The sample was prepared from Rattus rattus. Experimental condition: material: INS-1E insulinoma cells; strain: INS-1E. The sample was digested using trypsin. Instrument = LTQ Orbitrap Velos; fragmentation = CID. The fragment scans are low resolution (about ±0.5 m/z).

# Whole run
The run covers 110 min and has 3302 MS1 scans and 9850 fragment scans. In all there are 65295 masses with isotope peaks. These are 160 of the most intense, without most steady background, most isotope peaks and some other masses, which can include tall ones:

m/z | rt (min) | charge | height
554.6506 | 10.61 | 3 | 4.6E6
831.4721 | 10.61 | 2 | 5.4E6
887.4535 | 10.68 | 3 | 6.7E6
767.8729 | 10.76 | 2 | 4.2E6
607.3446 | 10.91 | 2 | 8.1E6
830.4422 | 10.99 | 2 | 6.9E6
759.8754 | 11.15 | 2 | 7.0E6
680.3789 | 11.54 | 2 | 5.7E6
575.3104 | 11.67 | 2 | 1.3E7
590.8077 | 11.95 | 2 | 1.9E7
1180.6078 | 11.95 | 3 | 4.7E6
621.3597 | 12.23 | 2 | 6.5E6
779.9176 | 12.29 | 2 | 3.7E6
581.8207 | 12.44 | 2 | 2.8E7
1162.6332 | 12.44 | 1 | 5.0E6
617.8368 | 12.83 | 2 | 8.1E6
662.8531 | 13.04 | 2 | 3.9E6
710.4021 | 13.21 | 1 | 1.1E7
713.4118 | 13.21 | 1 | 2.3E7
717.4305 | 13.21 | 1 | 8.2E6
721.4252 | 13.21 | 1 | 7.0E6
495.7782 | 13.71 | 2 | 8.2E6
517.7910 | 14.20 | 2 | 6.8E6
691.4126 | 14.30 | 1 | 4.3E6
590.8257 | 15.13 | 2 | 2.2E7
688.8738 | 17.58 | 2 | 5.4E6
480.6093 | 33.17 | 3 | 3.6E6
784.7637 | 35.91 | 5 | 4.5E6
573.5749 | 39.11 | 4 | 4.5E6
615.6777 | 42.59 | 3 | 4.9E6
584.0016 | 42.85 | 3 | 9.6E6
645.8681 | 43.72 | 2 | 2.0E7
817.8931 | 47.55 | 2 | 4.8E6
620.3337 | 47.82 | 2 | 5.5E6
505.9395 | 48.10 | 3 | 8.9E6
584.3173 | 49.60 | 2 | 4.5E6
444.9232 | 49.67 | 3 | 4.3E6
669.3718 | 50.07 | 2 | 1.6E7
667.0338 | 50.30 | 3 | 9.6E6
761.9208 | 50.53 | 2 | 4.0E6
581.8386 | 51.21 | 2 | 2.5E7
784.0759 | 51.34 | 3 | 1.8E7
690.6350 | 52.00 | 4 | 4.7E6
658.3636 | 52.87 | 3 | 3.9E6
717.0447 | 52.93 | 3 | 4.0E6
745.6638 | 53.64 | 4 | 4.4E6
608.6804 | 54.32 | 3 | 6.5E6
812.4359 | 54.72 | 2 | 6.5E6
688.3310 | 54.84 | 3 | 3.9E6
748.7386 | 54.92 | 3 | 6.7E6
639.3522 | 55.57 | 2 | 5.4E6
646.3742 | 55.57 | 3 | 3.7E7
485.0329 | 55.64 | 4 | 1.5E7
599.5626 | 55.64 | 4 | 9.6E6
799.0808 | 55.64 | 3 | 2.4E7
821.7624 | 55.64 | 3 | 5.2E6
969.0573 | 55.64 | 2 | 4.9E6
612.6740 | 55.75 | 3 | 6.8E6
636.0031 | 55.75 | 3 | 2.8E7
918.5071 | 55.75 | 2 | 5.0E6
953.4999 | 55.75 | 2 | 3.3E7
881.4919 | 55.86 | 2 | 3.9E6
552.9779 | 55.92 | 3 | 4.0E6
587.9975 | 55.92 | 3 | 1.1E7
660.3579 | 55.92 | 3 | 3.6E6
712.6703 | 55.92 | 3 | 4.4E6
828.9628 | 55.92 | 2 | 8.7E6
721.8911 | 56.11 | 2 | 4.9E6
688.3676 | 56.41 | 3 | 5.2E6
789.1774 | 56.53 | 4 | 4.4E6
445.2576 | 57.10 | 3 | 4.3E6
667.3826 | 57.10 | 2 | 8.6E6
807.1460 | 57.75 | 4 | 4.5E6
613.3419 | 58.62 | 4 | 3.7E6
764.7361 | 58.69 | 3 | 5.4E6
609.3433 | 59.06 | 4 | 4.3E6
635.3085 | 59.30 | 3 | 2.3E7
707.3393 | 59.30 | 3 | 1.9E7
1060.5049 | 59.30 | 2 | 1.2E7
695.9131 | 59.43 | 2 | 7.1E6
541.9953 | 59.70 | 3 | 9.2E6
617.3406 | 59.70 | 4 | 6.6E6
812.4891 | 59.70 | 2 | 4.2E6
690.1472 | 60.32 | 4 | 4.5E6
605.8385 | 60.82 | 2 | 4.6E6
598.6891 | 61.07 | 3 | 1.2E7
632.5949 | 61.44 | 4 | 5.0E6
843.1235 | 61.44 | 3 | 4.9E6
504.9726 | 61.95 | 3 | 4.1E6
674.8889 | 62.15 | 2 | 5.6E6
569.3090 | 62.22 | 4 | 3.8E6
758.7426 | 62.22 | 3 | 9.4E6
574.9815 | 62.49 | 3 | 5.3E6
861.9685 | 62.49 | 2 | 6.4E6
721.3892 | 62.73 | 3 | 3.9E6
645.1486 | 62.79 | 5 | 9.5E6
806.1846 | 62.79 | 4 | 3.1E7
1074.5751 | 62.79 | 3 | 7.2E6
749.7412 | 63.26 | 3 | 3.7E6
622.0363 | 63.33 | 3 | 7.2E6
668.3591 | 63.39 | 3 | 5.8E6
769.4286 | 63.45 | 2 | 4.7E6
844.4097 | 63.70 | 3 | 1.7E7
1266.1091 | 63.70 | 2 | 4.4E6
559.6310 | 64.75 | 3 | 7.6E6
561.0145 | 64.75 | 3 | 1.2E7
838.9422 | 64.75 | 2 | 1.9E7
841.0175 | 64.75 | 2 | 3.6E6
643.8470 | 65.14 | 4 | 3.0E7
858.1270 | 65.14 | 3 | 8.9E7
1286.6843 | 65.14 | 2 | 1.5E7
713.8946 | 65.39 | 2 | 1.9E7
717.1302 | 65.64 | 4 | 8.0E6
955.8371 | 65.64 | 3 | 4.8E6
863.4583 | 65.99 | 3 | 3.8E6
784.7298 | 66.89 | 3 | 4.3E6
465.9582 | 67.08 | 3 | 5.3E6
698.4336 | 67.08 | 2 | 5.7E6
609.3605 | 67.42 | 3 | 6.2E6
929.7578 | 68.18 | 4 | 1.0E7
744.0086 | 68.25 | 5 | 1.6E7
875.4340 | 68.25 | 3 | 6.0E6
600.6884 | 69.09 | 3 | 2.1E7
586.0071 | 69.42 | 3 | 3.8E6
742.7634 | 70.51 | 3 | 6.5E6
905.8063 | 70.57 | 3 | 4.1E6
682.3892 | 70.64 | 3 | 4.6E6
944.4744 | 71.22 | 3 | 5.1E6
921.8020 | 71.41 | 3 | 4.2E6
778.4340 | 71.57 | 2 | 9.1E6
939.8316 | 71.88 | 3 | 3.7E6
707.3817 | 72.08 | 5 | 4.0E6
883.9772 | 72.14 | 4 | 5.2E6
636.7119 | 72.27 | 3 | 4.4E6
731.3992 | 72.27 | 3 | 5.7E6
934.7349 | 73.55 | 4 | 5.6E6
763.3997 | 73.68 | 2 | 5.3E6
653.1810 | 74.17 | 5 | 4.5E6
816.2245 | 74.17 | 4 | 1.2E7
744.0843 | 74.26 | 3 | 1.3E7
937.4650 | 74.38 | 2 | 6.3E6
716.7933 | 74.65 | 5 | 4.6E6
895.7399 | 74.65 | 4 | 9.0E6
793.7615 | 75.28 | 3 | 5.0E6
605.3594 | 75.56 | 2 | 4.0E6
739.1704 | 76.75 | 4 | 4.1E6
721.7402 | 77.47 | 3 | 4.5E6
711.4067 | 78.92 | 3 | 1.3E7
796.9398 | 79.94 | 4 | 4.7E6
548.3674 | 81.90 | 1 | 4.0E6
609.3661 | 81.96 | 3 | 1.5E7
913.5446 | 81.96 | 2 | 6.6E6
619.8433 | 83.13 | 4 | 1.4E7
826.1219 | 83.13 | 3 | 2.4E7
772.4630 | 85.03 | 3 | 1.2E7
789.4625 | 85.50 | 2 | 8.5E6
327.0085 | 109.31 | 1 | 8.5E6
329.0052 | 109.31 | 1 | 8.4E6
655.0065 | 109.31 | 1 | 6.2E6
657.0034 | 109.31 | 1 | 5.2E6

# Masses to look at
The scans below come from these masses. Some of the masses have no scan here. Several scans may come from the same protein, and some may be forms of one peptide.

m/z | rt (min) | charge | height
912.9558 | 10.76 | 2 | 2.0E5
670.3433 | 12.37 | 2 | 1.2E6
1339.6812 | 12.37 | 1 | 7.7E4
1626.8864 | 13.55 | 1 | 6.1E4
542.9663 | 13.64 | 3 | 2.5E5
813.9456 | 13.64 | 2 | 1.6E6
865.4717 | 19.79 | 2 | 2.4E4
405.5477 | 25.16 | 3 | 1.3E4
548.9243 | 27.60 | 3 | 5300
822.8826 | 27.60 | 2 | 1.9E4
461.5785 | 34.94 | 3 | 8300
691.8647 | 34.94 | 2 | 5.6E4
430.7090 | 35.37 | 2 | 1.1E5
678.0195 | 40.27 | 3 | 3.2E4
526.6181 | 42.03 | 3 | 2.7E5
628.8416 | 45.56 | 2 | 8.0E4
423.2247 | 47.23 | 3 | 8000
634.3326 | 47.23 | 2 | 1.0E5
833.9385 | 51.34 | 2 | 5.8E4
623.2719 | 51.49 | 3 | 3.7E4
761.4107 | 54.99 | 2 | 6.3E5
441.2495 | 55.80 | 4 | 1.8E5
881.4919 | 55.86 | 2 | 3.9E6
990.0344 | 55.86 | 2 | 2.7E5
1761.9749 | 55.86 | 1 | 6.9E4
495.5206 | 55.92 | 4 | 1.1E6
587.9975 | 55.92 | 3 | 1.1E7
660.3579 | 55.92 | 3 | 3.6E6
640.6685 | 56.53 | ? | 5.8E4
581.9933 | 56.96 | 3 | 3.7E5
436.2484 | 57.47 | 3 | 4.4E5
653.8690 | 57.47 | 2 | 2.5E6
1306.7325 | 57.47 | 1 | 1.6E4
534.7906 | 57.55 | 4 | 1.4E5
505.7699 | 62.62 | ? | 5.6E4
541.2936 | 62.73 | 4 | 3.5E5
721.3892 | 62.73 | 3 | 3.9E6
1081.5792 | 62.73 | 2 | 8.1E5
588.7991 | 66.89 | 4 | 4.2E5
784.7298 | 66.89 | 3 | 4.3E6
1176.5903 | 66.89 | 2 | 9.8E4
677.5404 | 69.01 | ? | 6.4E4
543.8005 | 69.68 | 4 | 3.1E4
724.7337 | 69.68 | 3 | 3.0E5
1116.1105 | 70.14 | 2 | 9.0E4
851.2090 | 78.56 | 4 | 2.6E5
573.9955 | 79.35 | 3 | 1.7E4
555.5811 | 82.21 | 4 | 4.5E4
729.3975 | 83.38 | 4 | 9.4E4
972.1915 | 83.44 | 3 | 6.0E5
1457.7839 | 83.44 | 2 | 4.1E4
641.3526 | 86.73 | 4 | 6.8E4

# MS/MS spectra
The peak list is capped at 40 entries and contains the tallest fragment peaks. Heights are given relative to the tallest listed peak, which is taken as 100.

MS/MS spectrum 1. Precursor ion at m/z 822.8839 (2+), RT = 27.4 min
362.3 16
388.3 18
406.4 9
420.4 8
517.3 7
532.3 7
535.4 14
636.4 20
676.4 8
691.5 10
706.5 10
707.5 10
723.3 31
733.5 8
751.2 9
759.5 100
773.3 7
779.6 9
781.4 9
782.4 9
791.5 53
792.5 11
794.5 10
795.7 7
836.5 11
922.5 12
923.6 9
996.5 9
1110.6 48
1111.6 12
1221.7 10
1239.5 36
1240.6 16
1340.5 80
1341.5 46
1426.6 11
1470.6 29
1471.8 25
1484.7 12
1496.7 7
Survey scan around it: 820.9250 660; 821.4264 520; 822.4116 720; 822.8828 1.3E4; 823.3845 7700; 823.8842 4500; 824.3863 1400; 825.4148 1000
Fragment ions: 362.3 (y6++), 406.4 (b1), 517.3 (b2-H2O), 532.3 (y4-NH3), 535.4 (b2), 636.4 (y5), 723.3 (y6), 781.4 (a4), 791.5 (b4-H2O), 836.5 (y7), 922.5 (b5), 923.6 (b5 iso1), 996.5 (y8), 1110.6 (y9), 1111.6 (y9 iso1), 1221.7 (y10-H2O), 1239.5 (y10), 1240.6 (y10 iso1), 1470.6 (b10), 1471.8 (b10 iso1)
Hits:
- (itraq8)-TENC(cam)LSSC(cam)VDR, near certain

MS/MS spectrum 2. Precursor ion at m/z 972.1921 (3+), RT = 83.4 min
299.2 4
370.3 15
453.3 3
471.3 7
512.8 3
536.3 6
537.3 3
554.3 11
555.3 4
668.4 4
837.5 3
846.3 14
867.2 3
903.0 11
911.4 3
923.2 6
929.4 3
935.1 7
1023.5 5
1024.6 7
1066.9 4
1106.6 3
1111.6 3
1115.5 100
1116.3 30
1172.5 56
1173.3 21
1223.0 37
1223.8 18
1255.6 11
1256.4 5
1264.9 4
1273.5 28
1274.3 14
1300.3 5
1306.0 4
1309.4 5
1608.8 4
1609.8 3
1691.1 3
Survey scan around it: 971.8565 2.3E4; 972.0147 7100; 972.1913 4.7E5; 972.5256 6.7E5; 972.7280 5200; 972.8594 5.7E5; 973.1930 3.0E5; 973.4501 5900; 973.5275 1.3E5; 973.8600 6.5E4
Fragment ions: 299.2 (b3), 370.3 (b4), 453.3 (b5-H2O), 471.3 (b5), 512.8 (y6++), 554.3 (b6-H2O), 668.4 (b7-H2O), 846.3 (y12++), 903.0 (y13++), 1023.5 (y15++), 1024.6 (y6), 1066.9 (y16++), 1111.6 (b11), 1115.5 (y17++), 1172.5 (y18++), 1223.0 (y19++), 1273.5 (y20++), 1691.1 (y12)
Hits:
- (ac)-AANATTNPSQLLPLELVDK(itraq8)C(cam)IGSR, very likely

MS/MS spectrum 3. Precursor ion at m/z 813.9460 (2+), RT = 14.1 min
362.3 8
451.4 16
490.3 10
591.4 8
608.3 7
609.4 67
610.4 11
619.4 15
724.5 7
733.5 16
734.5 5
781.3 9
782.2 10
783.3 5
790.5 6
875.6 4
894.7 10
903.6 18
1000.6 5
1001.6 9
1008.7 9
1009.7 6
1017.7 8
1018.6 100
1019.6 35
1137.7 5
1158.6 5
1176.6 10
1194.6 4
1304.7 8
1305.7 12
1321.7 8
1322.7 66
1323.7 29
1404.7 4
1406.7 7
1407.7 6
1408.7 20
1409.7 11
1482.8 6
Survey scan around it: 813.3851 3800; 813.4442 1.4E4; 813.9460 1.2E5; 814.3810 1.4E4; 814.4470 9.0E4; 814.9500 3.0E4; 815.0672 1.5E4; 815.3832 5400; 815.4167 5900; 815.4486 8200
Fragment ions: 362.3 (b1), 451.4 (y1), 490.3 (b2), 609.4 (y3), 610.4 (y3 iso1), 619.4 (b3), 724.5 (y4), 733.5 (b4), 734.5 (b4 iso1), 790.5 (b5), 875.6 (a6), 894.7 (y6), 903.6 (b6), 1000.6 (b7-H2O), 1001.6 (b7-NH3), 1008.7 (y7), 1009.7 (y7 iso1), 1018.6 (b7), 1019.6 (b7 iso1), 1137.7 (y8), 1158.6 (b9-H2O), 1176.6 (b9)
Hits:
- (itraq8)-GQENGLDGTK(itraq8), near certain

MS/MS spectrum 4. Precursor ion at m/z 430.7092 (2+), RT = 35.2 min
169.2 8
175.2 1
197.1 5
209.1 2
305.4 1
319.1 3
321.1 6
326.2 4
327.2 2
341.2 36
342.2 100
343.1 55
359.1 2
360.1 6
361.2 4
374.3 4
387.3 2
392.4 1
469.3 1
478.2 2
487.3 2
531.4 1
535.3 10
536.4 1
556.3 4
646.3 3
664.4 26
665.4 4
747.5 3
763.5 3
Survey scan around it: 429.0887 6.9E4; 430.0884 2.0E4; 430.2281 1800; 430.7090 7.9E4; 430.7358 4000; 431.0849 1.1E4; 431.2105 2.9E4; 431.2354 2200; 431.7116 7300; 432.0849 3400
Fragment ions: no ion series assigned
Hits: no reliable match

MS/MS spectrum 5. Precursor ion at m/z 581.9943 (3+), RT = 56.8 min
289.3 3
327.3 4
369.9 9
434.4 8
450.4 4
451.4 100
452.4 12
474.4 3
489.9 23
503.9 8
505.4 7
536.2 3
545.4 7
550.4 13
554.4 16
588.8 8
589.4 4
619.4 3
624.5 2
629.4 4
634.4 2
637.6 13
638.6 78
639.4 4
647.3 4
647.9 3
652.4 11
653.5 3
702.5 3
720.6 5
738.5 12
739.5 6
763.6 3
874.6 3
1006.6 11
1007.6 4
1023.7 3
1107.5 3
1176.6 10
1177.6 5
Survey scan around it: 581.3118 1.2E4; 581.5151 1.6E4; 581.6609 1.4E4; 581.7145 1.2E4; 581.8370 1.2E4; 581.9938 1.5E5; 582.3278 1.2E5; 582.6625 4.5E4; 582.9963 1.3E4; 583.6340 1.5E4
Fragment ions: no ion series assigned
Hits: not identified

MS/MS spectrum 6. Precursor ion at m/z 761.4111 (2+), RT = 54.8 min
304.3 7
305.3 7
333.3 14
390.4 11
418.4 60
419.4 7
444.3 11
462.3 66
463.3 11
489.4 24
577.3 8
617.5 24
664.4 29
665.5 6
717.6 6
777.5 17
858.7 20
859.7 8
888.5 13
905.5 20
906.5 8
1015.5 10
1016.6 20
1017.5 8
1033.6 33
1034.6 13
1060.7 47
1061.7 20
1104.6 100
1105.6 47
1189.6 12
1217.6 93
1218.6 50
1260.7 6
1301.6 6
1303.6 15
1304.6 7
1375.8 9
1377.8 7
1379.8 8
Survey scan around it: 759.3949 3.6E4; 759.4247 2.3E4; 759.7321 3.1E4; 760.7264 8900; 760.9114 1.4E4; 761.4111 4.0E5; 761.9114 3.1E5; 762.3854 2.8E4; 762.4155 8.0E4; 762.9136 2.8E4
Fragment ions: 333.3 (y3), 390.4 (a1), 418.4 (b1), 419.4 (b1 iso1), 444.3 (y4-H2O or y8-H2O++), 462.3 (y4), 463.3 (y4 iso1), 489.4 (b2), 577.3 (y5), 617.5 (b3), 664.4 (y6), 665.5 (y6 iso1), 717.6 (a4), 777.5 (y7), 858.7 (b5), 859.7 (b5 iso1), 888.5 (y8-NH3), 905.5 (y8), 906.5 (y8 iso1), 1015.5 (y9-H2O), 1016.6 (y9-NH3), 1017.5 (y9-NH3 iso1), 1033.6 (y9), 1034.6 (y9 iso1), 1060.7 (b7), 1061.7 (b7 iso1), 1104.6 (y10), 1105.6 (y10 iso1), 1189.6 (b8), 1260.7 (b9)
Hits:
- (itraq8)-LAQQISDEASR, near certain

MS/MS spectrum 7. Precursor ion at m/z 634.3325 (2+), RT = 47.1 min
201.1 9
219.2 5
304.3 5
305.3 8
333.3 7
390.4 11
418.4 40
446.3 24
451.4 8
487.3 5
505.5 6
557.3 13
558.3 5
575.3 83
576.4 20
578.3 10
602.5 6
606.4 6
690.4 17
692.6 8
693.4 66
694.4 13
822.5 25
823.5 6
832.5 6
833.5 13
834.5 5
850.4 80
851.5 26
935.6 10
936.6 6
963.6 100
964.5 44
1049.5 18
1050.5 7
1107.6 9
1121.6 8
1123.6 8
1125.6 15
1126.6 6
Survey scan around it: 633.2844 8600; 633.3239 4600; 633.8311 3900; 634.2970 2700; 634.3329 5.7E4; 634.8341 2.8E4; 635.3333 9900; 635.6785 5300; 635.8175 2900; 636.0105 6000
Fragment ions: 333.3 (y3), 390.4 (a1), 418.4 (b1), 446.3 (y4), 557.3 (y5-H2O), 575.3 (y5), 576.4 (y5 iso1), 578.3 (b2), 690.4 (y6), 693.4 (b3), 694.4 (b3 iso1), 822.5 (b4), 823.5 (b4 iso1), 832.5 (y7-H2O), 833.5 (y7-NH3), 834.5 (y7-NH3 iso1), 850.4 (y7), 851.5 (y7 iso1), 935.6 (b5), 936.6 (b5 iso1)
Hits:
- (itraq8)-IC(cam)DEITGR, near certain

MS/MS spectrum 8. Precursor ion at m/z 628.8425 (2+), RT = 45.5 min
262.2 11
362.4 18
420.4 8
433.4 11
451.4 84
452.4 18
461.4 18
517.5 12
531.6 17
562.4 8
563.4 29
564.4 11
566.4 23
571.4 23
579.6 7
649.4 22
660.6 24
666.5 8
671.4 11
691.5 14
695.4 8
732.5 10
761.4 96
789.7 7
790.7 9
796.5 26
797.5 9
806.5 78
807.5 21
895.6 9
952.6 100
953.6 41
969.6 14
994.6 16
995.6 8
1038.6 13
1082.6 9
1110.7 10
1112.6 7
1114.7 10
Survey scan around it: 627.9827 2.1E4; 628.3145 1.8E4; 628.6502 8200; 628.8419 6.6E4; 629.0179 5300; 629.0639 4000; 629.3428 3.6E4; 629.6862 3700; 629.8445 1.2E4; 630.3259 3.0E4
Fragment ions: 362.4 (b1), 433.4 (a2), 451.4 (y3), 452.4 (y3 iso1), 461.4 (b2), 562.4 (b3), 566.4 (y4), 691.5 (b4), 695.4 (y5), 796.5 (y6), 797.5 (y6 iso1), 806.5 (b5), 807.5 (b5 iso1), 895.6 (y7), 969.6 (b6), 1082.6 (b7)
Hits:
- (itraq8)-GVTEDYLR, near certain

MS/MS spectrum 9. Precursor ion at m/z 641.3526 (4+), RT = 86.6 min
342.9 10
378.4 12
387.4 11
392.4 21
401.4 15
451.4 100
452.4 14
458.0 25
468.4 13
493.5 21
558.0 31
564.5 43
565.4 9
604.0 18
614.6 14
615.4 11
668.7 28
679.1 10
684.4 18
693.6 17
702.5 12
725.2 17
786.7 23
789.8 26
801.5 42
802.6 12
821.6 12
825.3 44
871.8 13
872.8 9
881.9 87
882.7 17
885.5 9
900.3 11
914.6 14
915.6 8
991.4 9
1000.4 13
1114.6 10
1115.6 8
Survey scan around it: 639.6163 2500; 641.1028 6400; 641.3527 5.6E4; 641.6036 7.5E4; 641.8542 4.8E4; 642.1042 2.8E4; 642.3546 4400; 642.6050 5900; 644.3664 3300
Fragment ions: 451.4 (y1), 452.4 (y1 iso1), 468.4 (b1), 558.0 (b7++), 564.5 (y2), 565.4 (y2 iso1), 604.0 (y9++), 614.6 (b8++), 668.7 (y10++), 679.1 (b9++), 684.4 (b3-H2O), 693.6 (y3), 702.5 (b3), 725.2 (y11++), 786.7 (b11++), 789.8 (y12++), 801.5 (b4), 802.6 (b4 iso1), 821.6 (y5), 825.3 (y13++), 871.8 (b13++), 881.9 (y14++), 900.3 (b14++), 914.6 (b5), 915.6 (b5 iso1), 1000.4 (b16++), 1114.6 (b7), 1115.6 (b7 iso1)
Hits:
- (itraq8)-YM(ox)SVIAELEQSGLGAELK(itraq8), near certain

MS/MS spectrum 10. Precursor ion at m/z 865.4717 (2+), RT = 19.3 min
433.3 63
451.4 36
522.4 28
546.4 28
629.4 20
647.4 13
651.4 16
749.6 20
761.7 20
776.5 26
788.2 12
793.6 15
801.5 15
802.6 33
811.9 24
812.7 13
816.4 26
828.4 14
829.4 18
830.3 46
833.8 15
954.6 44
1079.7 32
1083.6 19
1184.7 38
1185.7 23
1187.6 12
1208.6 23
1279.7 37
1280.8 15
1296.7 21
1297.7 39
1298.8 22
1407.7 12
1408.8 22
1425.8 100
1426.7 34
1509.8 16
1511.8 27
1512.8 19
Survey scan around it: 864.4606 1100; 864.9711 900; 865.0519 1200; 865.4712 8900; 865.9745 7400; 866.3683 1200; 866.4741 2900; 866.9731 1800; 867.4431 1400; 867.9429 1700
Fragment ions: 433.3 (b1), 451.4 (y1), 522.4 (y2), 546.4 (b2), 629.4 (b3-H2O), 647.4 (b3), 651.4 (y3), 776.5 (b4), 954.6 (y6), 1079.7 (b7), 1083.6 (y7), 1184.7 (y8), 1185.7 (y8 iso1), 1208.6 (b8), 1279.7 (b9), 1297.7 (y9), 1298.8 (y9 iso1)
Hits:
- (itraq8)-QLTESSEEAK(itraq8), near certain

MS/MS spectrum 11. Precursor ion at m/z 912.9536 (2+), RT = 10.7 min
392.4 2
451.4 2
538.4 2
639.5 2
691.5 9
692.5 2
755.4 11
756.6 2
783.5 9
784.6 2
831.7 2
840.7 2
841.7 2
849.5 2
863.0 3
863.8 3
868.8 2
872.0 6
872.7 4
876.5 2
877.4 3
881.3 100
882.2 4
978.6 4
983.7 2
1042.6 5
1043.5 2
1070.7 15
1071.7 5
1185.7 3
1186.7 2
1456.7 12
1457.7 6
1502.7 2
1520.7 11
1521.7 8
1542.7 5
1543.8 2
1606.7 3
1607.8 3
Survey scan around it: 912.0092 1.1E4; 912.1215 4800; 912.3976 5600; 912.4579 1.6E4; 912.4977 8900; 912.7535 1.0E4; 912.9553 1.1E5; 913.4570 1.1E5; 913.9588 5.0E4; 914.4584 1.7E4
Fragment ions: 451.4 (y1), 538.4 (y2), 639.5 (y3), 755.4 (b4), 756.6 (b4 iso1), 783.5 (y5), 784.6 (y5 iso1), 983.7 (y7), 1042.6 (b7), 1043.5 (b7 iso1), 1070.7 (y8), 1185.7 (y9)
Hits:
- (itraq8)-STM(ox)DSAEGSTSK(itraq8), near certain

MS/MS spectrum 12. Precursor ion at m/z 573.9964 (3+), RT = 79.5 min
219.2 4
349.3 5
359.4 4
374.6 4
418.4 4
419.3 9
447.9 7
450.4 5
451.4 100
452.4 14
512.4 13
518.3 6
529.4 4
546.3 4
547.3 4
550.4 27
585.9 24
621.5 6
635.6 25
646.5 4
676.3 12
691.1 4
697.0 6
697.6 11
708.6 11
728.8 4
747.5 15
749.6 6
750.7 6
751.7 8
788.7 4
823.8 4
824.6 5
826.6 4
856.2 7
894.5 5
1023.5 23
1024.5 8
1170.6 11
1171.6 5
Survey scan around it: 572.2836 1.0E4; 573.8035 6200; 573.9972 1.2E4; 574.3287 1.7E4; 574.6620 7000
Fragment ions: 349.3 (y3++), 418.4 (b1), 447.9 (b5++), 451.4 (y1), 452.4 (y1 iso1), 512.4 (b6++), 550.4 (y2), 585.9 (b7++), 635.6 (b8++), 676.3 (b3), 697.6 (y3), 747.5 (b4), 826.6 (y4), 894.5 (b5), 1023.5 (b6), 1024.5 (b6 iso1), 1170.6 (b7), 1171.6 (b7 iso1)
Hits:
- (itraq8)-LEEAFEFVK(itraq8), near certain

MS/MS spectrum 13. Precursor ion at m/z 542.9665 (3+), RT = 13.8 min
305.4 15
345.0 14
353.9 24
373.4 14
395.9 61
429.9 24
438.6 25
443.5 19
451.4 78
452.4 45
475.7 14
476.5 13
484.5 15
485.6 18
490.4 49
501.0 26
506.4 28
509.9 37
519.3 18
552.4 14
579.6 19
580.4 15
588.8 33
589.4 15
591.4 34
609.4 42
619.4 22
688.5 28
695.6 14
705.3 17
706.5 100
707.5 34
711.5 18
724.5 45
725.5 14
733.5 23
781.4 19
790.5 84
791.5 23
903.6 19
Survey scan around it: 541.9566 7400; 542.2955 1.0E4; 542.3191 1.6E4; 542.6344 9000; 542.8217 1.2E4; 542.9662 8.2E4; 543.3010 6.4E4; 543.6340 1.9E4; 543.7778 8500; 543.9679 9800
Same neutral mass as scan 3, at another charge and at about the same time. The peaks in common include that scan's b2, b3, b4, b5, b6, y1, y3 and y4.
Fragment ions: 305.4 (y3++), 395.9 (b5++), 443.5 (b6-H2O++), 451.4 (y1), 490.4 (b2), 501.0 (b7-H2O++), 509.9 (b7++), 552.4 (y2), 588.8 (b9++), 591.4 (a3), 609.4 (y3), 619.4 (b3), 706.5 (y4-H2O), 707.5 (y4-H2O iso1), 724.5 (y4), 725.5 (y4 iso1), 733.5 (b4), 790.5 (b5), 791.5 (b5 iso1), 903.6 (b6)
Hits:
- (itraq8)-GQENGLDGTK(itraq8), near certain

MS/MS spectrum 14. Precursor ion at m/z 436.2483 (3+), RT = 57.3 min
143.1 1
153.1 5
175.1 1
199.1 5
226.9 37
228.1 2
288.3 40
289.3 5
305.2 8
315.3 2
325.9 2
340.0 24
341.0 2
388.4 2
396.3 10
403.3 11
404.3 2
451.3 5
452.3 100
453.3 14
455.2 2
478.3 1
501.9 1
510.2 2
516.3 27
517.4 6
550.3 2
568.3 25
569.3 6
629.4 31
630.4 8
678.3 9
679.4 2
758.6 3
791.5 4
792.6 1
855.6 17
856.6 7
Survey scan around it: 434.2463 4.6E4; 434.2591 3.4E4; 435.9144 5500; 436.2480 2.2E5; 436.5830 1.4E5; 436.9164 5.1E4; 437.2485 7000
Fragment ions: 175.1 (y1), 226.9 (b1++), 288.3 (y2), 315.3 (y5++), 340.0 (b3++), 396.3 (b4++), 403.3 (y3), 404.3 (y3 iso1), 452.3 (b1), 453.3 (b1 iso1), 516.3 (y4), 517.4 (y4 iso1), 629.4 (y5), 630.4 (y5 iso1), 678.3 (b3), 679.4 (b3 iso1), 758.6 (y6), 791.5 (b4), 792.6 (b4 iso1), 855.6 (y7), 856.6 (y7 iso1)
Hits:
- (itraq8)-M(ox)PELIDIR, near certain

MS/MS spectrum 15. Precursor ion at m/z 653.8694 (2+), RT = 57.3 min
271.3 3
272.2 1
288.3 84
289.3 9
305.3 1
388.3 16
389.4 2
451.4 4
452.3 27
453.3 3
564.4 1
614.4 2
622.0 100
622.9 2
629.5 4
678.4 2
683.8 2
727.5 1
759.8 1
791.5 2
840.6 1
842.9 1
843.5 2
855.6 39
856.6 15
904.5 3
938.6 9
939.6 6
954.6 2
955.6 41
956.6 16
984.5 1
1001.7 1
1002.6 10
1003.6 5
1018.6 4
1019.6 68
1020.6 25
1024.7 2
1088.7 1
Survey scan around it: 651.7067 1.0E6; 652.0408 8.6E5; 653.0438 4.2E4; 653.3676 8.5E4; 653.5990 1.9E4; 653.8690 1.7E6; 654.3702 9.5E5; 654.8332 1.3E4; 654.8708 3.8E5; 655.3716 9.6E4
The same neutral mass as scan 14, at another charge and at about the same time. Shared peaks include that scan's b1, b3, y2, y5 and y7.
Fragment ions: 271.3 (y2-NH3), 288.3 (y2), 452.3 (b1), 453.3 (b1 iso1), 629.5 (y5), 678.4 (b3), 855.6 (y7), 856.6 (y7 iso1), 904.5 (b5), 1002.6 (b6-NH3), 1003.6 (b6-NH3 iso1), 1019.6 (b6), 1020.6 (b6 iso1)
Hits:
- (itraq8)-M(ox)PELIDIR, near certain

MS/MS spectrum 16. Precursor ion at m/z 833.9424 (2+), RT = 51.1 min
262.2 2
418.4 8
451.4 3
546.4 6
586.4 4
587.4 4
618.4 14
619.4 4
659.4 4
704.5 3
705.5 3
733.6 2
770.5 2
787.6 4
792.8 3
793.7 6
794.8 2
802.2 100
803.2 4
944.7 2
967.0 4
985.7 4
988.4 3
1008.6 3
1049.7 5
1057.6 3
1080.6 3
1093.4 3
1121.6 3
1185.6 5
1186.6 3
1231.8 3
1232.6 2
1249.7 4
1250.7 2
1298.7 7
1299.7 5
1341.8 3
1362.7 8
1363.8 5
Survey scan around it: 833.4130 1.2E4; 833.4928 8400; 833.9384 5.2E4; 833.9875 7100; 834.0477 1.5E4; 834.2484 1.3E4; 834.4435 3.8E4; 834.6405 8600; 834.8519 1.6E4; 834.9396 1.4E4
Fragment ions: 262.2 (y2), 418.4 (b1), 546.4 (b2), 618.4 (y5), 619.4 (y5 iso1), 659.4 (b3), 733.6 (y6), 770.5 (b4-NH3), 787.6 (b4), 1008.6 (y8), 1049.7 (b6), 1121.6 (y9), 1231.8 (y10-H2O), 1249.7 (y10), 1250.7 (y10 iso1)
Hits:
- (itraq8)-LQLQM(ox)DNLESR, near certain

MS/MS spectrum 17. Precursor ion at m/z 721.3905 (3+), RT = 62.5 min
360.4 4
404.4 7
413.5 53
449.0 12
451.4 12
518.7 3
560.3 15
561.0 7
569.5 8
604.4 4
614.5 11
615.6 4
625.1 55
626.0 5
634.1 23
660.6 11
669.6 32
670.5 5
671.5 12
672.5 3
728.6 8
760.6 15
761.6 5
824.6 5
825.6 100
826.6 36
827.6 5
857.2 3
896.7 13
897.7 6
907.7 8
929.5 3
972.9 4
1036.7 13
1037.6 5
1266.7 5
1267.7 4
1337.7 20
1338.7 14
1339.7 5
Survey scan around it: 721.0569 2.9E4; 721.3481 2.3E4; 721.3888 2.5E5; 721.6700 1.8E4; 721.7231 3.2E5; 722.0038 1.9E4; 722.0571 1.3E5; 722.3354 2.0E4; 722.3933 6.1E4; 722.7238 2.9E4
Fragment ions: 404.4 (b1), 413.5 (y5++), 449.0 (y6++), 451.4 (y1), 560.3 (b8-H2O++), 569.5 (b8++), 604.4 (b3), 614.5 (y2), 615.6 (y2 iso1), 625.1 (b9-H2O++), 634.1 (b9++), 660.6 (b10-H2O++), 669.6 (b10++), 671.5 (y3), 672.5 (y3 iso1), 728.6 (y4), 760.6 (b5), 761.6 (b5 iso1), 825.6 (y5), 826.6 (y5 iso1), 896.7 (y6), 897.7 (y6 iso1), 907.7 (b6), 1036.7 (b7), 1037.6 (b7 iso1), 1266.7 (b9), 1267.7 (b9 iso1), 1337.7 (b10), 1338.7 (b10 iso1)
Hits:
- (itraq8)-VAEGVFETEAPGGYK(itraq8), near certain

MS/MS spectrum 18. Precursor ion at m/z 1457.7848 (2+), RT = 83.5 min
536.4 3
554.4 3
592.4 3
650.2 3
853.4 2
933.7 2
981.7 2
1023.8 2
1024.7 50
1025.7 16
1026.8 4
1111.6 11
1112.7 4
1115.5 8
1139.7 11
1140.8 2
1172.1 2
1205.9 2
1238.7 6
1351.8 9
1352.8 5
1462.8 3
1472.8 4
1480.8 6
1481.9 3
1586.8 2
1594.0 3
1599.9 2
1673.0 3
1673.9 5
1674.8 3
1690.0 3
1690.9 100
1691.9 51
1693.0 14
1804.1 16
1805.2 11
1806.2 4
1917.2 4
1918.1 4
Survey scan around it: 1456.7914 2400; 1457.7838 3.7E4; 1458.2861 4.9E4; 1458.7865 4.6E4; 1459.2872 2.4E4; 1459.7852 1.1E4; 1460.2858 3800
The same neutral mass as scan 2, at another charge and at about the same time. The peaks in common include scan 2's b11, y6, y12 and y17++.
Fragment ions: 554.4 (b6-H2O), 592.4 (y5), 853.4 (b9-NH3), 981.7 (b10-NH3), 1024.7 (y6), 1025.7 (y6 iso1), 1111.6 (b11), 1112.7 (b11 iso1), 1115.5 (y17++), 1139.7 (y7), 1140.8 (y7 iso1), 1238.7 (y8), 1351.8 (y9), 1352.8 (y9 iso1), 1462.8 (y10-H2O), 1480.8 (y10), 1481.9 (y10 iso1), 1594.0 (y11), 1673.0 (y12-H2O), 1673.9 (y12-NH3), 1674.8 (y12-NH3 iso1), 1690.9 (y12), 1691.9 (y12 iso1), 1804.1 (y13), 1805.2 (y13 iso1), 1917.2 (y14), 1918.1 (y14 iso1)
Hits:
- (ac)-AANATTNPSQLLPLELVDK(itraq8)C(cam)IGSR, near certain

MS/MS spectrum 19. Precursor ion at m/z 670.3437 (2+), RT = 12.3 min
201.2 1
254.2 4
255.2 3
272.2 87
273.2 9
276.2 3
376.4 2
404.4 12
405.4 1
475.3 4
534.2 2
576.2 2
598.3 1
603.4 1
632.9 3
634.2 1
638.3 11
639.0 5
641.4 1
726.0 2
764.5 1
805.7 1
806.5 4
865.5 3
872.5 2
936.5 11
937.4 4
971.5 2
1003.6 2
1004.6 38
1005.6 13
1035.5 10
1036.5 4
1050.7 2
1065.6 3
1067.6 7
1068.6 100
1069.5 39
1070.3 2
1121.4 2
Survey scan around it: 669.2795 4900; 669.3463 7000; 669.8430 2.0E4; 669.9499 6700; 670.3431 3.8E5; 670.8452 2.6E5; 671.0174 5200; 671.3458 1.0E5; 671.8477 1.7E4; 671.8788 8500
Fragment ions: 254.2 (y2-H2O), 272.2 (y2), 376.4 (a1), 404.4 (b1), 405.4 (b1 iso1), 475.3 (b2), 806.5 (b5), 865.5 (y7), 936.5 (y8), 937.4 (y8 iso1), 1068.6 (b7), 1069.5 (b7 iso1)
Hits:
- (itraq8)-VATTEM(ox)DPR, near certain

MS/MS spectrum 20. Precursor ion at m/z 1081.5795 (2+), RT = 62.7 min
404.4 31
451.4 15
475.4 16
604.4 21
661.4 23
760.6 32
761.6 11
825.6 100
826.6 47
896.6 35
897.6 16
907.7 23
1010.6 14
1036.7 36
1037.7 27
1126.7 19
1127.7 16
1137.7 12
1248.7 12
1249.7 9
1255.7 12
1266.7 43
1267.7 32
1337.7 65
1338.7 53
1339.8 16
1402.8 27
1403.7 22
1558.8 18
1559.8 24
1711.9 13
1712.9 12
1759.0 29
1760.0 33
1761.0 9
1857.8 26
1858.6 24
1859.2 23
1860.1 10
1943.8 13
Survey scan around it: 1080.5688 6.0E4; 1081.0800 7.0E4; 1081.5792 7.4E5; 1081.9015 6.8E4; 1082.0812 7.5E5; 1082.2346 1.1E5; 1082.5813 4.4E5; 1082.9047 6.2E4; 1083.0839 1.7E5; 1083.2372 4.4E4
The same neutral mass as scan 17, in a different charge state and at about the same time. The peaks in common include scan 17's b5, b6, b7, b9, b10, y1, y5 and y6.
Fragment ions: 404.4 (b1), 451.4 (y1), 475.4 (b2), 604.4 (b3), 661.4 (b4), 760.6 (b5), 761.6 (b5 iso1), 825.6 (y5), 826.6 (y5 iso1), 896.6 (y6), 897.6 (y6 iso1), 907.7 (b6), 1036.7 (b7), 1037.7 (b7 iso1), 1126.7 (y8), 1127.7 (y8 iso1), 1137.7 (b8), 1248.7 (b9-H2O), 1249.7 (b9-H2O iso1), 1255.7 (y9), 1266.7 (b9), 1267.7 (b9 iso1), 1337.7 (b10), 1338.7 (b10 iso1), 1402.8 (y10), 1403.7 (y10 iso1), 1558.8 (y12), 1711.9 (b14), 1712.9 (b14 iso1), 1759.0 (y14), 1760.0 (y14 iso1)
Hits:
- (itraq8)-VAEGVFETEAPGGYK(itraq8), near certain

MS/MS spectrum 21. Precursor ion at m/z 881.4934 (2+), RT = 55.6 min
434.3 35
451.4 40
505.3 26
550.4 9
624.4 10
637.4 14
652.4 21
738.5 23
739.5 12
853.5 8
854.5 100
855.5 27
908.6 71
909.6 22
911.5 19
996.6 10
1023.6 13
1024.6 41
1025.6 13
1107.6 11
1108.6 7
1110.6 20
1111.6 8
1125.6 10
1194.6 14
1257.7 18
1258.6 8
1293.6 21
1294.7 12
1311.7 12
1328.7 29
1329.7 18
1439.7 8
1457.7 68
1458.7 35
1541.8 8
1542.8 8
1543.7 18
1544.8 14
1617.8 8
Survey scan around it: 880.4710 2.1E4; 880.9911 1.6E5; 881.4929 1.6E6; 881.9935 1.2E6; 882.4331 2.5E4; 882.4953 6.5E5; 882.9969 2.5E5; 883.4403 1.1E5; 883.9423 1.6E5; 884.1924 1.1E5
Fragment ions: 434.3 (b1), 451.4 (y1), 505.3 (b2), 550.4 (y2), 624.4 (a3), 637.4 (y3), 652.4 (b3), 738.5 (y4), 739.5 (b4), 854.5 (b5), 855.5 (b5 iso1), 908.6 (y6), 909.6 (y6 iso1), 911.5 (b6), 996.6 (a7), 1023.6 (y7), 1024.6 (b7), 1025.6 (b7 iso1), 1107.6 (b8-H2O), 1110.6 (y8), 1111.6 (y8 iso1), 1125.6 (b8), 1194.6 (b9-H2O), 1257.7 (y9), 1258.6 (y9 iso1), 1293.6 (b10-H2O), 1294.7 (b10-H2O iso1), 1311.7 (b10), 1328.7 (y10), 1329.7 (y10 iso1)
Hits:
- (itraq8)-EAFSDGITSVK(itraq8), near certain

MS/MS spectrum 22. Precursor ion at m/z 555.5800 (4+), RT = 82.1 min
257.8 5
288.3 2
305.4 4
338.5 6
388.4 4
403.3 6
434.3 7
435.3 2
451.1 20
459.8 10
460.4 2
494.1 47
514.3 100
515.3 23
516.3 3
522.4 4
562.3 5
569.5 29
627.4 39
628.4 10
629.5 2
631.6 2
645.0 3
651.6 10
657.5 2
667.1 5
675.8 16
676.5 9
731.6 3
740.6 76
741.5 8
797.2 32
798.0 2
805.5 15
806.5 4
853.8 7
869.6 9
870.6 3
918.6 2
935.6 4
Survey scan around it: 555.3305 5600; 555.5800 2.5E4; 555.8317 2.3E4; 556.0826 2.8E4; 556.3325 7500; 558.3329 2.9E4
Fragment ions: 257.8 (y4++), 288.3 (y2), 434.3 (b1), 459.8 (b5++), 514.3 (y4), 515.3 (y4 iso1), 627.4 (y5), 628.4 (y5 iso1), 651.6 (y8++), 675.8 (b6++), 676.5 (b3), 731.6 (b7-H2O++), 740.6 (b7++ or y6), 797.2 (b8++), 805.5 (b4), 806.5 (b4 iso1), 853.8 (b9++), 869.6 (y7), 870.6 (y7 iso1), 918.6 (b5)
Hits:
- (itraq8)-EIEELK(itraq8)ELLPEIR, near certain

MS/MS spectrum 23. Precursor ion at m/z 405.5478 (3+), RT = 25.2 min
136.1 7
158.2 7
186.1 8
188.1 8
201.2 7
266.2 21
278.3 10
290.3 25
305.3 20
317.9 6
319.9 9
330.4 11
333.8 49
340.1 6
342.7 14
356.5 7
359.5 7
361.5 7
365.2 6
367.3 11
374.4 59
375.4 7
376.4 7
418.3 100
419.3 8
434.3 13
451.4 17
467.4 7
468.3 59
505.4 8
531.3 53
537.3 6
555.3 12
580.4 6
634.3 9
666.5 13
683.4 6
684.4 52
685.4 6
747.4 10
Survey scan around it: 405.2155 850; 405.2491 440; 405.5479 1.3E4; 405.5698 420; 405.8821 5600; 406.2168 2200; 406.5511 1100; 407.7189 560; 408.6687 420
Fragment ions: 136.1 (imm Y), 158.2 (y1-NH3), 266.2 (y4++), 278.3 (b2++), 290.3 (y2), 342.7 (b3++), 365.2 (y6-H2O++), 374.4 (y6++), 418.3 (y3), 419.3 (y3 iso1), 468.3 (b1), 531.3 (y4), 537.3 (b2-H2O), 555.3 (b2), 666.5 (b3-H2O), 684.4 (b3), 685.4 (b3 iso1), 747.4 (y6)
Hits:
- (itraq8)-YSEIQDR, near certain

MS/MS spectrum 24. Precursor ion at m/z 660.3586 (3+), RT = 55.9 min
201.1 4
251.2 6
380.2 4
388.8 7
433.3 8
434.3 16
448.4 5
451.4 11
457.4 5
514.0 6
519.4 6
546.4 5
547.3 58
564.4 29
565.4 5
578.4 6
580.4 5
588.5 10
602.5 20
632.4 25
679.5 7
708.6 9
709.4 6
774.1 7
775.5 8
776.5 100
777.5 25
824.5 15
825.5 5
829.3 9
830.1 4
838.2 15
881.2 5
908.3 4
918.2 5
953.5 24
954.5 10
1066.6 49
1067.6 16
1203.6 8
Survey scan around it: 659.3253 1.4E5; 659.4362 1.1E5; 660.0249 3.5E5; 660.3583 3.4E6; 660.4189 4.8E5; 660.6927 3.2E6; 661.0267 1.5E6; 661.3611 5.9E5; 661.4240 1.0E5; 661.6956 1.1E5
Fragment ions: 388.8 (y4++), 433.3 (b1), 434.3 (y1-NH3), 448.4 (y5-H2O++), 451.4 (y1), 457.4 (y5++), 514.0 (y6++), 546.4 (y2-H2O), 547.3 (y2-NH3), 564.4 (y2), 565.4 (y2 iso1), 578.4 (y7++), 580.4 (b2), 602.5 (b7++), 679.5 (y3), 708.6 (b9++), 774.1 (y10++), 776.5 (y4), 777.5 (y4 iso1), 824.5 (b4), 825.5 (b4 iso1), 953.5 (b5), 954.5 (b5 iso1), 1066.6 (b6), 1067.6 (b6 iso1), 1203.6 (b7)
Hits:
- (itraq8)-QFEDELHPDLK(itraq8), near certain

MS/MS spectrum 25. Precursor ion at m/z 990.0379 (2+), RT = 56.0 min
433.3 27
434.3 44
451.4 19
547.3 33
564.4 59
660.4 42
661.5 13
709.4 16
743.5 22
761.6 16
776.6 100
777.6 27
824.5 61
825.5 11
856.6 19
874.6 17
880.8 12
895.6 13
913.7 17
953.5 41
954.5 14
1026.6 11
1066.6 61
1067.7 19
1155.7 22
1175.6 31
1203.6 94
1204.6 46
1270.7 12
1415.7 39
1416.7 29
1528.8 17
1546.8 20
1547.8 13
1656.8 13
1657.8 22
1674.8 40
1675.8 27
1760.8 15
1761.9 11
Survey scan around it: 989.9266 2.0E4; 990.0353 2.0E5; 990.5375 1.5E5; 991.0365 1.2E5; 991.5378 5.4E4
The same neutral mass as scan 24, at another charge and at about the same time. Shared peaks include that scan's b1, b4, b5, b6, b7, y1, y2 and y4.
Fragment ions: 433.3 (b1), 434.3 (y1-NH3), 451.4 (y1), 564.4 (y2), 709.4 (b3), 776.6 (y4), 777.6 (y4 iso1), 824.5 (b4), 825.5 (b4 iso1), 895.6 (y5-H2O), 913.7 (y5), 953.5 (b5), 954.5 (b5 iso1), 1026.6 (y6), 1066.6 (b6), 1067.7 (b6 iso1), 1155.7 (y7), 1203.6 (b7), 1204.6 (b7 iso1), 1270.7 (y8), 1415.7 (b9), 1416.7 (b9 iso1), 1528.8 (b10), 1546.8 (y10), 1547.8 (y10 iso1)
Hits:
- (itraq8)-QFEDELHPDLK(itraq8), near certain

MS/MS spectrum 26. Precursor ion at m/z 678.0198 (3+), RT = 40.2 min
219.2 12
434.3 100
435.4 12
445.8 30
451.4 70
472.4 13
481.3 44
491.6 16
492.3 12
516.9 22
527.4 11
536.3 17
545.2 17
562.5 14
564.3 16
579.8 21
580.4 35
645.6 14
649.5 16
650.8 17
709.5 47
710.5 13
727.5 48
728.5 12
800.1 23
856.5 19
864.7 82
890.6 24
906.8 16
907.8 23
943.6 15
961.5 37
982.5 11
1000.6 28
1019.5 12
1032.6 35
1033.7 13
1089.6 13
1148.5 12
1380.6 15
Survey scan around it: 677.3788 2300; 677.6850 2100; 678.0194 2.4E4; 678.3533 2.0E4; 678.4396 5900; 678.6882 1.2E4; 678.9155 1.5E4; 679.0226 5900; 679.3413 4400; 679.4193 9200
Fragment ions: 434.3 (b1), 435.4 (b1 iso1), 445.8 (b5++), 451.4 (y1), 472.4 (b6-H2O++ or y5++), 481.3 (b6++), 516.9 (b7++), 527.4 (y7-H2O++), 536.3 (y7++ or b8-H2O++), 545.2 (b8++), 562.5 (y2-H2O), 579.8 (b9-H2O++), 580.4 (y2), 709.5 (y3), 710.5 (y3 iso1), 727.5 (b4), 728.5 (b4 iso1), 800.1 (y12++), 856.5 (y4), 890.6 (b5), 943.6 (y5 or b6-H2O), 961.5 (b6), 982.5 (y6-H2O), 1000.6 (y6), 1032.6 (b7), 1033.7 (b7 iso1), 1089.6 (b8)
Hits:
- (itraq8)-EPPVYAAGSM(ox)EEK(itraq8), near certain

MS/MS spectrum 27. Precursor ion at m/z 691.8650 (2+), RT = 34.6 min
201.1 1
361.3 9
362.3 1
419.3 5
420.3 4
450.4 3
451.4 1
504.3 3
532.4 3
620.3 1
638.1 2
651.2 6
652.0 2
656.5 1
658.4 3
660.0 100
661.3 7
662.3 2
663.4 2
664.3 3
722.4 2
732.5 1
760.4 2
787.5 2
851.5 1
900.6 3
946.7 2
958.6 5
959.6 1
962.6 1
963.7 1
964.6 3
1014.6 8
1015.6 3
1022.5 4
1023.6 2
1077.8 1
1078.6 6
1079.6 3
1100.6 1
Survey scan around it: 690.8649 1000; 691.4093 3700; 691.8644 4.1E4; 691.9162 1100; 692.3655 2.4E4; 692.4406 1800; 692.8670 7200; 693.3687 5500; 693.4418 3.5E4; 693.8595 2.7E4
Fragment ions: 361.3 (y3), 362.3 (y3 iso1), 419.3 (b1), 504.3 (a2), 532.4 (b2), 661.3 (b3), 662.3 (b3 iso1), 760.4 (b4), 964.6 (y8), 1022.5 (b6), 1023.6 (b6 iso1)
Hits:
- (itraq8)-NLEVM(ox)DSVR, very likely

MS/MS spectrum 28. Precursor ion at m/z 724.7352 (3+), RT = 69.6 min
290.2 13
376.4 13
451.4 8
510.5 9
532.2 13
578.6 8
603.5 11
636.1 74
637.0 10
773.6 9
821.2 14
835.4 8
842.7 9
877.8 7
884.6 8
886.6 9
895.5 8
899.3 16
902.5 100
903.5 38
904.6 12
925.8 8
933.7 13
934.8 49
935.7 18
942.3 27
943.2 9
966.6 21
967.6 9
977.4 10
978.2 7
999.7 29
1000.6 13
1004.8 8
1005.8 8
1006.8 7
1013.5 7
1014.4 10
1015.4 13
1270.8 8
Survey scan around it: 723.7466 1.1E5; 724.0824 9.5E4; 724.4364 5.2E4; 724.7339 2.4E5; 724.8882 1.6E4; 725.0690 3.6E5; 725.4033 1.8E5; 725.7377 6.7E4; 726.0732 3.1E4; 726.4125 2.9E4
Fragment ions: 290.2 (y2), 376.4 (b1), 603.5 (b3), 636.1 (b9++), 773.6 (b5), 821.2 (b13++), 842.7 (y15++), 877.8 (b14++), 886.6 (b6), 899.3 (y16++), 902.5 (y8), 903.5 (y8 iso1), 942.3 (b15++), 999.7 (b7 or b16++), 1270.8 (b9)
Hits:
- (itraq8)-ALNLGILRDPGSEIEDR, near certain

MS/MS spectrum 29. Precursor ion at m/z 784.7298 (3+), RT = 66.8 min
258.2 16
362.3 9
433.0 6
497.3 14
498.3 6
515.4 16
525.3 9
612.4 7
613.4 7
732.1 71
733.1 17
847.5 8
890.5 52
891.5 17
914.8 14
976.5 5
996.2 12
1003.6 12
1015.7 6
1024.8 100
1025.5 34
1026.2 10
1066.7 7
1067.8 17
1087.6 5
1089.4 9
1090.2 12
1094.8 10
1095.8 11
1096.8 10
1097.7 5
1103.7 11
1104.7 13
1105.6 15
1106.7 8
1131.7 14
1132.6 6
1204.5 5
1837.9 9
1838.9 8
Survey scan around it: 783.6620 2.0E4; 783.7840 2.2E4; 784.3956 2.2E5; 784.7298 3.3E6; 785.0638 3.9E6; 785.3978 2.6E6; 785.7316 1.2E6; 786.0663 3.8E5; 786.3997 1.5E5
Fragment ions: 258.2 (y4++), 362.3 (b1), 433.0 (y7++), 515.4 (y4), 525.3 (b2), 613.4 (y5-NH3), 732.1 (y12++), 847.5 (y7-NH3), 890.5 (b5), 891.5 (b5 iso1), 914.8 (y15++), 996.2 (y16++), 1003.6 (b6), 1089.4 (b16++), 1103.7 (a7), 1104.7 (y9-H2O), 1105.6 (y9-NH3), 1106.7 (y9-NH3 iso1), 1131.7 (b7), 1132.6 (b7 iso1), 1837.9 (b13), 1838.9 (b13 iso1)
Hits:
- (itraq8)-GYSYDLQVEEAYDLARR, near certain

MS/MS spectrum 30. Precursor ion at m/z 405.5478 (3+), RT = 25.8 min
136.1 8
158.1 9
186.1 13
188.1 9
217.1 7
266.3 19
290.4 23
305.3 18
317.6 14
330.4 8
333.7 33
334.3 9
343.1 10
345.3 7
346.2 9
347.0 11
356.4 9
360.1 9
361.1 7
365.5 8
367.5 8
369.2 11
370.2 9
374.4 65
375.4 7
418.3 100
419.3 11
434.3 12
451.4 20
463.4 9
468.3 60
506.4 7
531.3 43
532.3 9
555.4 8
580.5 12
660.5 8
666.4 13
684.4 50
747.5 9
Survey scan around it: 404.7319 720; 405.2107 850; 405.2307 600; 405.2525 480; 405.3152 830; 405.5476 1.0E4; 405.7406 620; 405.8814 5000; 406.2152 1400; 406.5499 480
Same precursor as scan 23. The peaks in common include that scan's b1, b2, b3, y3, y4, y4++, y6 and y6++.
Fragment ions: 136.1 (imm Y), 158.1 (y1-NH3), 266.3 (y4++), 374.4 (y6++), 418.3 (y3), 419.3 (y3 iso1), 463.4 (b5++), 468.3 (b1), 531.3 (y4), 532.3 (y4 iso1), 555.4 (b2), 666.4 (b3-H2O), 684.4 (b3), 747.5 (y6)
Hits:
- (itraq8)-YSEIQDR, near certain

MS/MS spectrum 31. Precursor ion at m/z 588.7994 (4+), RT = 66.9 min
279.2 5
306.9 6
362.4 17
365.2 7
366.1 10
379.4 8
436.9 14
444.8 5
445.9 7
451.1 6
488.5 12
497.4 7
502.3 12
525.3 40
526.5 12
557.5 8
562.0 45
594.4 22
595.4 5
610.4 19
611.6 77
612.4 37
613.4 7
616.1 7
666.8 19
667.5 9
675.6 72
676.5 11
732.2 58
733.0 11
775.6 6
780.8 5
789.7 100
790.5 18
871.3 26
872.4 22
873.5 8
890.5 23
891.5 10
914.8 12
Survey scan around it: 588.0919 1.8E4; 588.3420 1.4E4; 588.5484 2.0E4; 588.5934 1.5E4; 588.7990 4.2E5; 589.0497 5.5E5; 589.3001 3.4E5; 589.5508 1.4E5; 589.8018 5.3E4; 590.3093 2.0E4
Same neutral mass as scan 29, in a different charge state and at about the same time. Shared peaks include scan 29's b1, b2, b5, y12++ and y15++.
Fragment ions: 362.4 (b1), 488.5 (y8-H2O++ or y12+++), 502.3 (b6++), 525.3 (b2), 526.5 (b2 iso1), 562.0 (y9++), 594.4 (b3-H2O), 595.4 (b3-H2O iso1), 610.4 (y15+++), 611.6 (y10++), 616.1 (b8++), 675.6 (y11++), 732.2 (y12++), 789.7 (y13++), 871.3 (y14++), 890.5 (b5), 891.5 (b5 iso1), 914.8 (y15++)
Hits:
- (itraq8)-GYSYDLQVEEAYDLARR, near certain

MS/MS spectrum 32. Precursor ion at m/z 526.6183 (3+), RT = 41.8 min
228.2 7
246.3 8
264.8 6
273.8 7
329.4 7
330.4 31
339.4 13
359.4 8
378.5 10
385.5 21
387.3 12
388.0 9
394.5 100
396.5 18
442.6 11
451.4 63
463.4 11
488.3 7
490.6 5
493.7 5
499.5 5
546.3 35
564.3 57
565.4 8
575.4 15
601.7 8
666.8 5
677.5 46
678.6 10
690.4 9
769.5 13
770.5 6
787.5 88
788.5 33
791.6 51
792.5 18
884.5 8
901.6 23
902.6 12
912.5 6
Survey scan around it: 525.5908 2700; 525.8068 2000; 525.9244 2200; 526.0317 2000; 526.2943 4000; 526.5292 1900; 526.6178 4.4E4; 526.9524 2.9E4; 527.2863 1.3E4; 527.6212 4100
Fragment ions: 228.2 (y2-H2O), 246.3 (y2), 339.4 (b4++), 359.4 (y3), 385.5 (y7-H2O++), 394.5 (y7++), 396.5 (b5++), 451.4 (y8++), 463.4 (b2), 488.3 (y4), 564.3 (b3), 565.4 (b3 iso1), 575.4 (y5), 677.5 (b4), 678.6 (b4 iso1), 690.4 (y6), 769.5 (y7-H2O), 770.5 (y7-H2O iso1), 787.5 (y7), 788.5 (y7 iso1), 791.6 (b5), 792.5 (b5 iso1), 884.5 (y8-NH3), 901.6 (y8), 902.6 (y8 iso1)
Hits:
- (itraq8)-GTTLNPDSEIAR, near certain

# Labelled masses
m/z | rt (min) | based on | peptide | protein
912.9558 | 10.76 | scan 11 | (itraq8)-STM(ox)DSAEGSTSK(itraq8) | Ccdc88a
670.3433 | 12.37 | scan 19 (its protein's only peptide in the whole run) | (itraq8)-VATTEM(ox)DPR | Epm2aip1 (rests on one peptide)
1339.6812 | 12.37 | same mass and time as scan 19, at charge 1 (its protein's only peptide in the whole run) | (itraq8)-VATTEM(ox)DPR | Epm2aip1 (rests on one peptide)
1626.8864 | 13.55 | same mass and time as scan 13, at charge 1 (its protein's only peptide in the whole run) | (itraq8)-GQENGLDGTK(itraq8) | Ubap2l (rests on one peptide)
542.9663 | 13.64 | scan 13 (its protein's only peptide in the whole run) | (itraq8)-GQENGLDGTK(itraq8) | Ubap2l (rests on one peptide)
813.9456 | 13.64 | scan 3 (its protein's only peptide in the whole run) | (itraq8)-GQENGLDGTK(itraq8) | Ubap2l (rests on one peptide)
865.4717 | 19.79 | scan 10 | (itraq8)-QLTESSEEAK(itraq8) | Nasp
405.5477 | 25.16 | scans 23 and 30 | (itraq8)-YSEIQDR | Macf1
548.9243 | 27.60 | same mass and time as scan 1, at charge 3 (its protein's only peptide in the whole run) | (itraq8)-TENC(cam)LSSC(cam)VDR | Timm8b (rests on one peptide)
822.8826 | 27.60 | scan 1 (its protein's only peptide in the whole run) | (itraq8)-TENC(cam)LSSC(cam)VDR | Timm8b (rests on one peptide)
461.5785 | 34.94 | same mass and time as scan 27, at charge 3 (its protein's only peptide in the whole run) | (itraq8)-NLEVM(ox)DSVR | Wnt4 (rests on one peptide)
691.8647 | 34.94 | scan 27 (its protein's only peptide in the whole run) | (itraq8)-NLEVM(ox)DSVR | Wnt4 (rests on one peptide)
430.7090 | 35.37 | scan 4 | no label | -
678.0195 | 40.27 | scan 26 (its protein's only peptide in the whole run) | (itraq8)-EPPVYAAGSM(ox)EEK(itraq8) | Zfp512 (rests on one peptide)
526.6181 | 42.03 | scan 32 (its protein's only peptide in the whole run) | (itraq8)-GTTLNPDSEIAR | Ceacam1 (rests on one peptide)
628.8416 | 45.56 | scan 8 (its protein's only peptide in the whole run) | (itraq8)-GVTEDYLR | Prr5 (rests on one peptide)
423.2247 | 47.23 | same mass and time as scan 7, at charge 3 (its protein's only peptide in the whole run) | (itraq8)-IC(cam)DEITGR | Gpd1l (rests on one peptide)
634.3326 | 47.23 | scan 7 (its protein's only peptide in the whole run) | (itraq8)-IC(cam)DEITGR | Gpd1l (rests on one peptide)
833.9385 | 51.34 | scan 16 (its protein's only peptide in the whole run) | (itraq8)-LQLQM(ox)DNLESR | Plxna3 (rests on one peptide)
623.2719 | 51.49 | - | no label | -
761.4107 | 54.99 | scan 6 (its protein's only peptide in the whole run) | (itraq8)-LAQQISDEASR | Usp9x (rests on one peptide)
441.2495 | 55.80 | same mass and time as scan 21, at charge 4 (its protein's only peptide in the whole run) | (itraq8)-EAFSDGITSVK(itraq8) | Asns (rests on one peptide)
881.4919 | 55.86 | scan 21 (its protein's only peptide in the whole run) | (itraq8)-EAFSDGITSVK(itraq8) | Asns (rests on one peptide)
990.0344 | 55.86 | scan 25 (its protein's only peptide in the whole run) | (itraq8)-QFEDELHPDLK(itraq8) | Ppil1 (rests on one peptide)
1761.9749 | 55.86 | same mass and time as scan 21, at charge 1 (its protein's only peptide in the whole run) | (itraq8)-EAFSDGITSVK(itraq8) | Asns (rests on one peptide)
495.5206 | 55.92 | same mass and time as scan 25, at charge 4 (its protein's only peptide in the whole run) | (itraq8)-QFEDELHPDLK(itraq8) | Ppil1 (rests on one peptide)
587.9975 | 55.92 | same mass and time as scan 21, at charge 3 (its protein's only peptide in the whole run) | (itraq8)-EAFSDGITSVK(itraq8) | Asns (rests on one peptide)
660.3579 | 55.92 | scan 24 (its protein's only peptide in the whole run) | (itraq8)-QFEDELHPDLK(itraq8) | Ppil1 (rests on one peptide)
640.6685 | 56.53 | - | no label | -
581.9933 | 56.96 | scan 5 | no label | -
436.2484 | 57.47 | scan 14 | (itraq8)-M(ox)PELIDIR | Acsl1
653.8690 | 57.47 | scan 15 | (itraq8)-M(ox)PELIDIR | Acsl1
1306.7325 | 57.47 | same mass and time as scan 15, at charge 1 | (itraq8)-M(ox)PELIDIR | Acsl1
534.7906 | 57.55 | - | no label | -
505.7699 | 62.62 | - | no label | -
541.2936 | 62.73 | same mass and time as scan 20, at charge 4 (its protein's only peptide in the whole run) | (itraq8)-VAEGVFETEAPGGYK(itraq8) | Glod4 (rests on one peptide)
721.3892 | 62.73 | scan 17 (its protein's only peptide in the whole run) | (itraq8)-VAEGVFETEAPGGYK(itraq8) | Glod4 (rests on one peptide)
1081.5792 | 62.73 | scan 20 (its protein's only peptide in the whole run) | (itraq8)-VAEGVFETEAPGGYK(itraq8) | Glod4 (rests on one peptide)
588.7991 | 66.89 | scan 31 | (itraq8)-GYSYDLQVEEAYDLARR | Psmb5
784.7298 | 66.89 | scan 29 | (itraq8)-GYSYDLQVEEAYDLARR | Psmb5
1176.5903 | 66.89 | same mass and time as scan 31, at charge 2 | (itraq8)-GYSYDLQVEEAYDLARR | Psmb5
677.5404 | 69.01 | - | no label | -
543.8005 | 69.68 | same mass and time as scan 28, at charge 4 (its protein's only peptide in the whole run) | (itraq8)-ALNLGILRDPGSEIEDR | Vps13b (rests on one peptide)
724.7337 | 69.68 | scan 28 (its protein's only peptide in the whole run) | (itraq8)-ALNLGILRDPGSEIEDR | Vps13b (rests on one peptide)
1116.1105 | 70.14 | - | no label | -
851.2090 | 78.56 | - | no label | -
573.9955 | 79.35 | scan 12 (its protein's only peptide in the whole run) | (itraq8)-LEEAFEFVK(itraq8) | Dusp4 (rests on one peptide)
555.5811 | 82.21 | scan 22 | (itraq8)-EIEELK(itraq8)ELLPEIR | Nasp
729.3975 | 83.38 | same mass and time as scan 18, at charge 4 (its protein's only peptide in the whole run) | (ac)-AANATTNPSQLLPLELVDK(itraq8)C(cam)IGSR | Lsm5 (rests on one peptide)
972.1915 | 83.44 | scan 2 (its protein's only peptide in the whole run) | (ac)-AANATTNPSQLLPLELVDK(itraq8)C(cam)IGSR | Lsm5 (rests on one peptide)
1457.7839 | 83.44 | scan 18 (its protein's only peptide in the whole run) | (ac)-AANATTNPSQLLPLELVDK(itraq8)C(cam)IGSR | Lsm5 (rests on one peptide)
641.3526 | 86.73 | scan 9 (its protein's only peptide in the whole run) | (itraq8)-YM(ox)SVIAELEQSGLGAELK(itraq8) | Atpaf1 (rests on one peptide)

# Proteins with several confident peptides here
- Scans 10 and 22: 2 peptides of Nuclear autoantigenic sperm protein (Nasp, Q66HD3, Rattus norvegicus). These scans cover residues 204-213 and 626-638 of its 776 residues.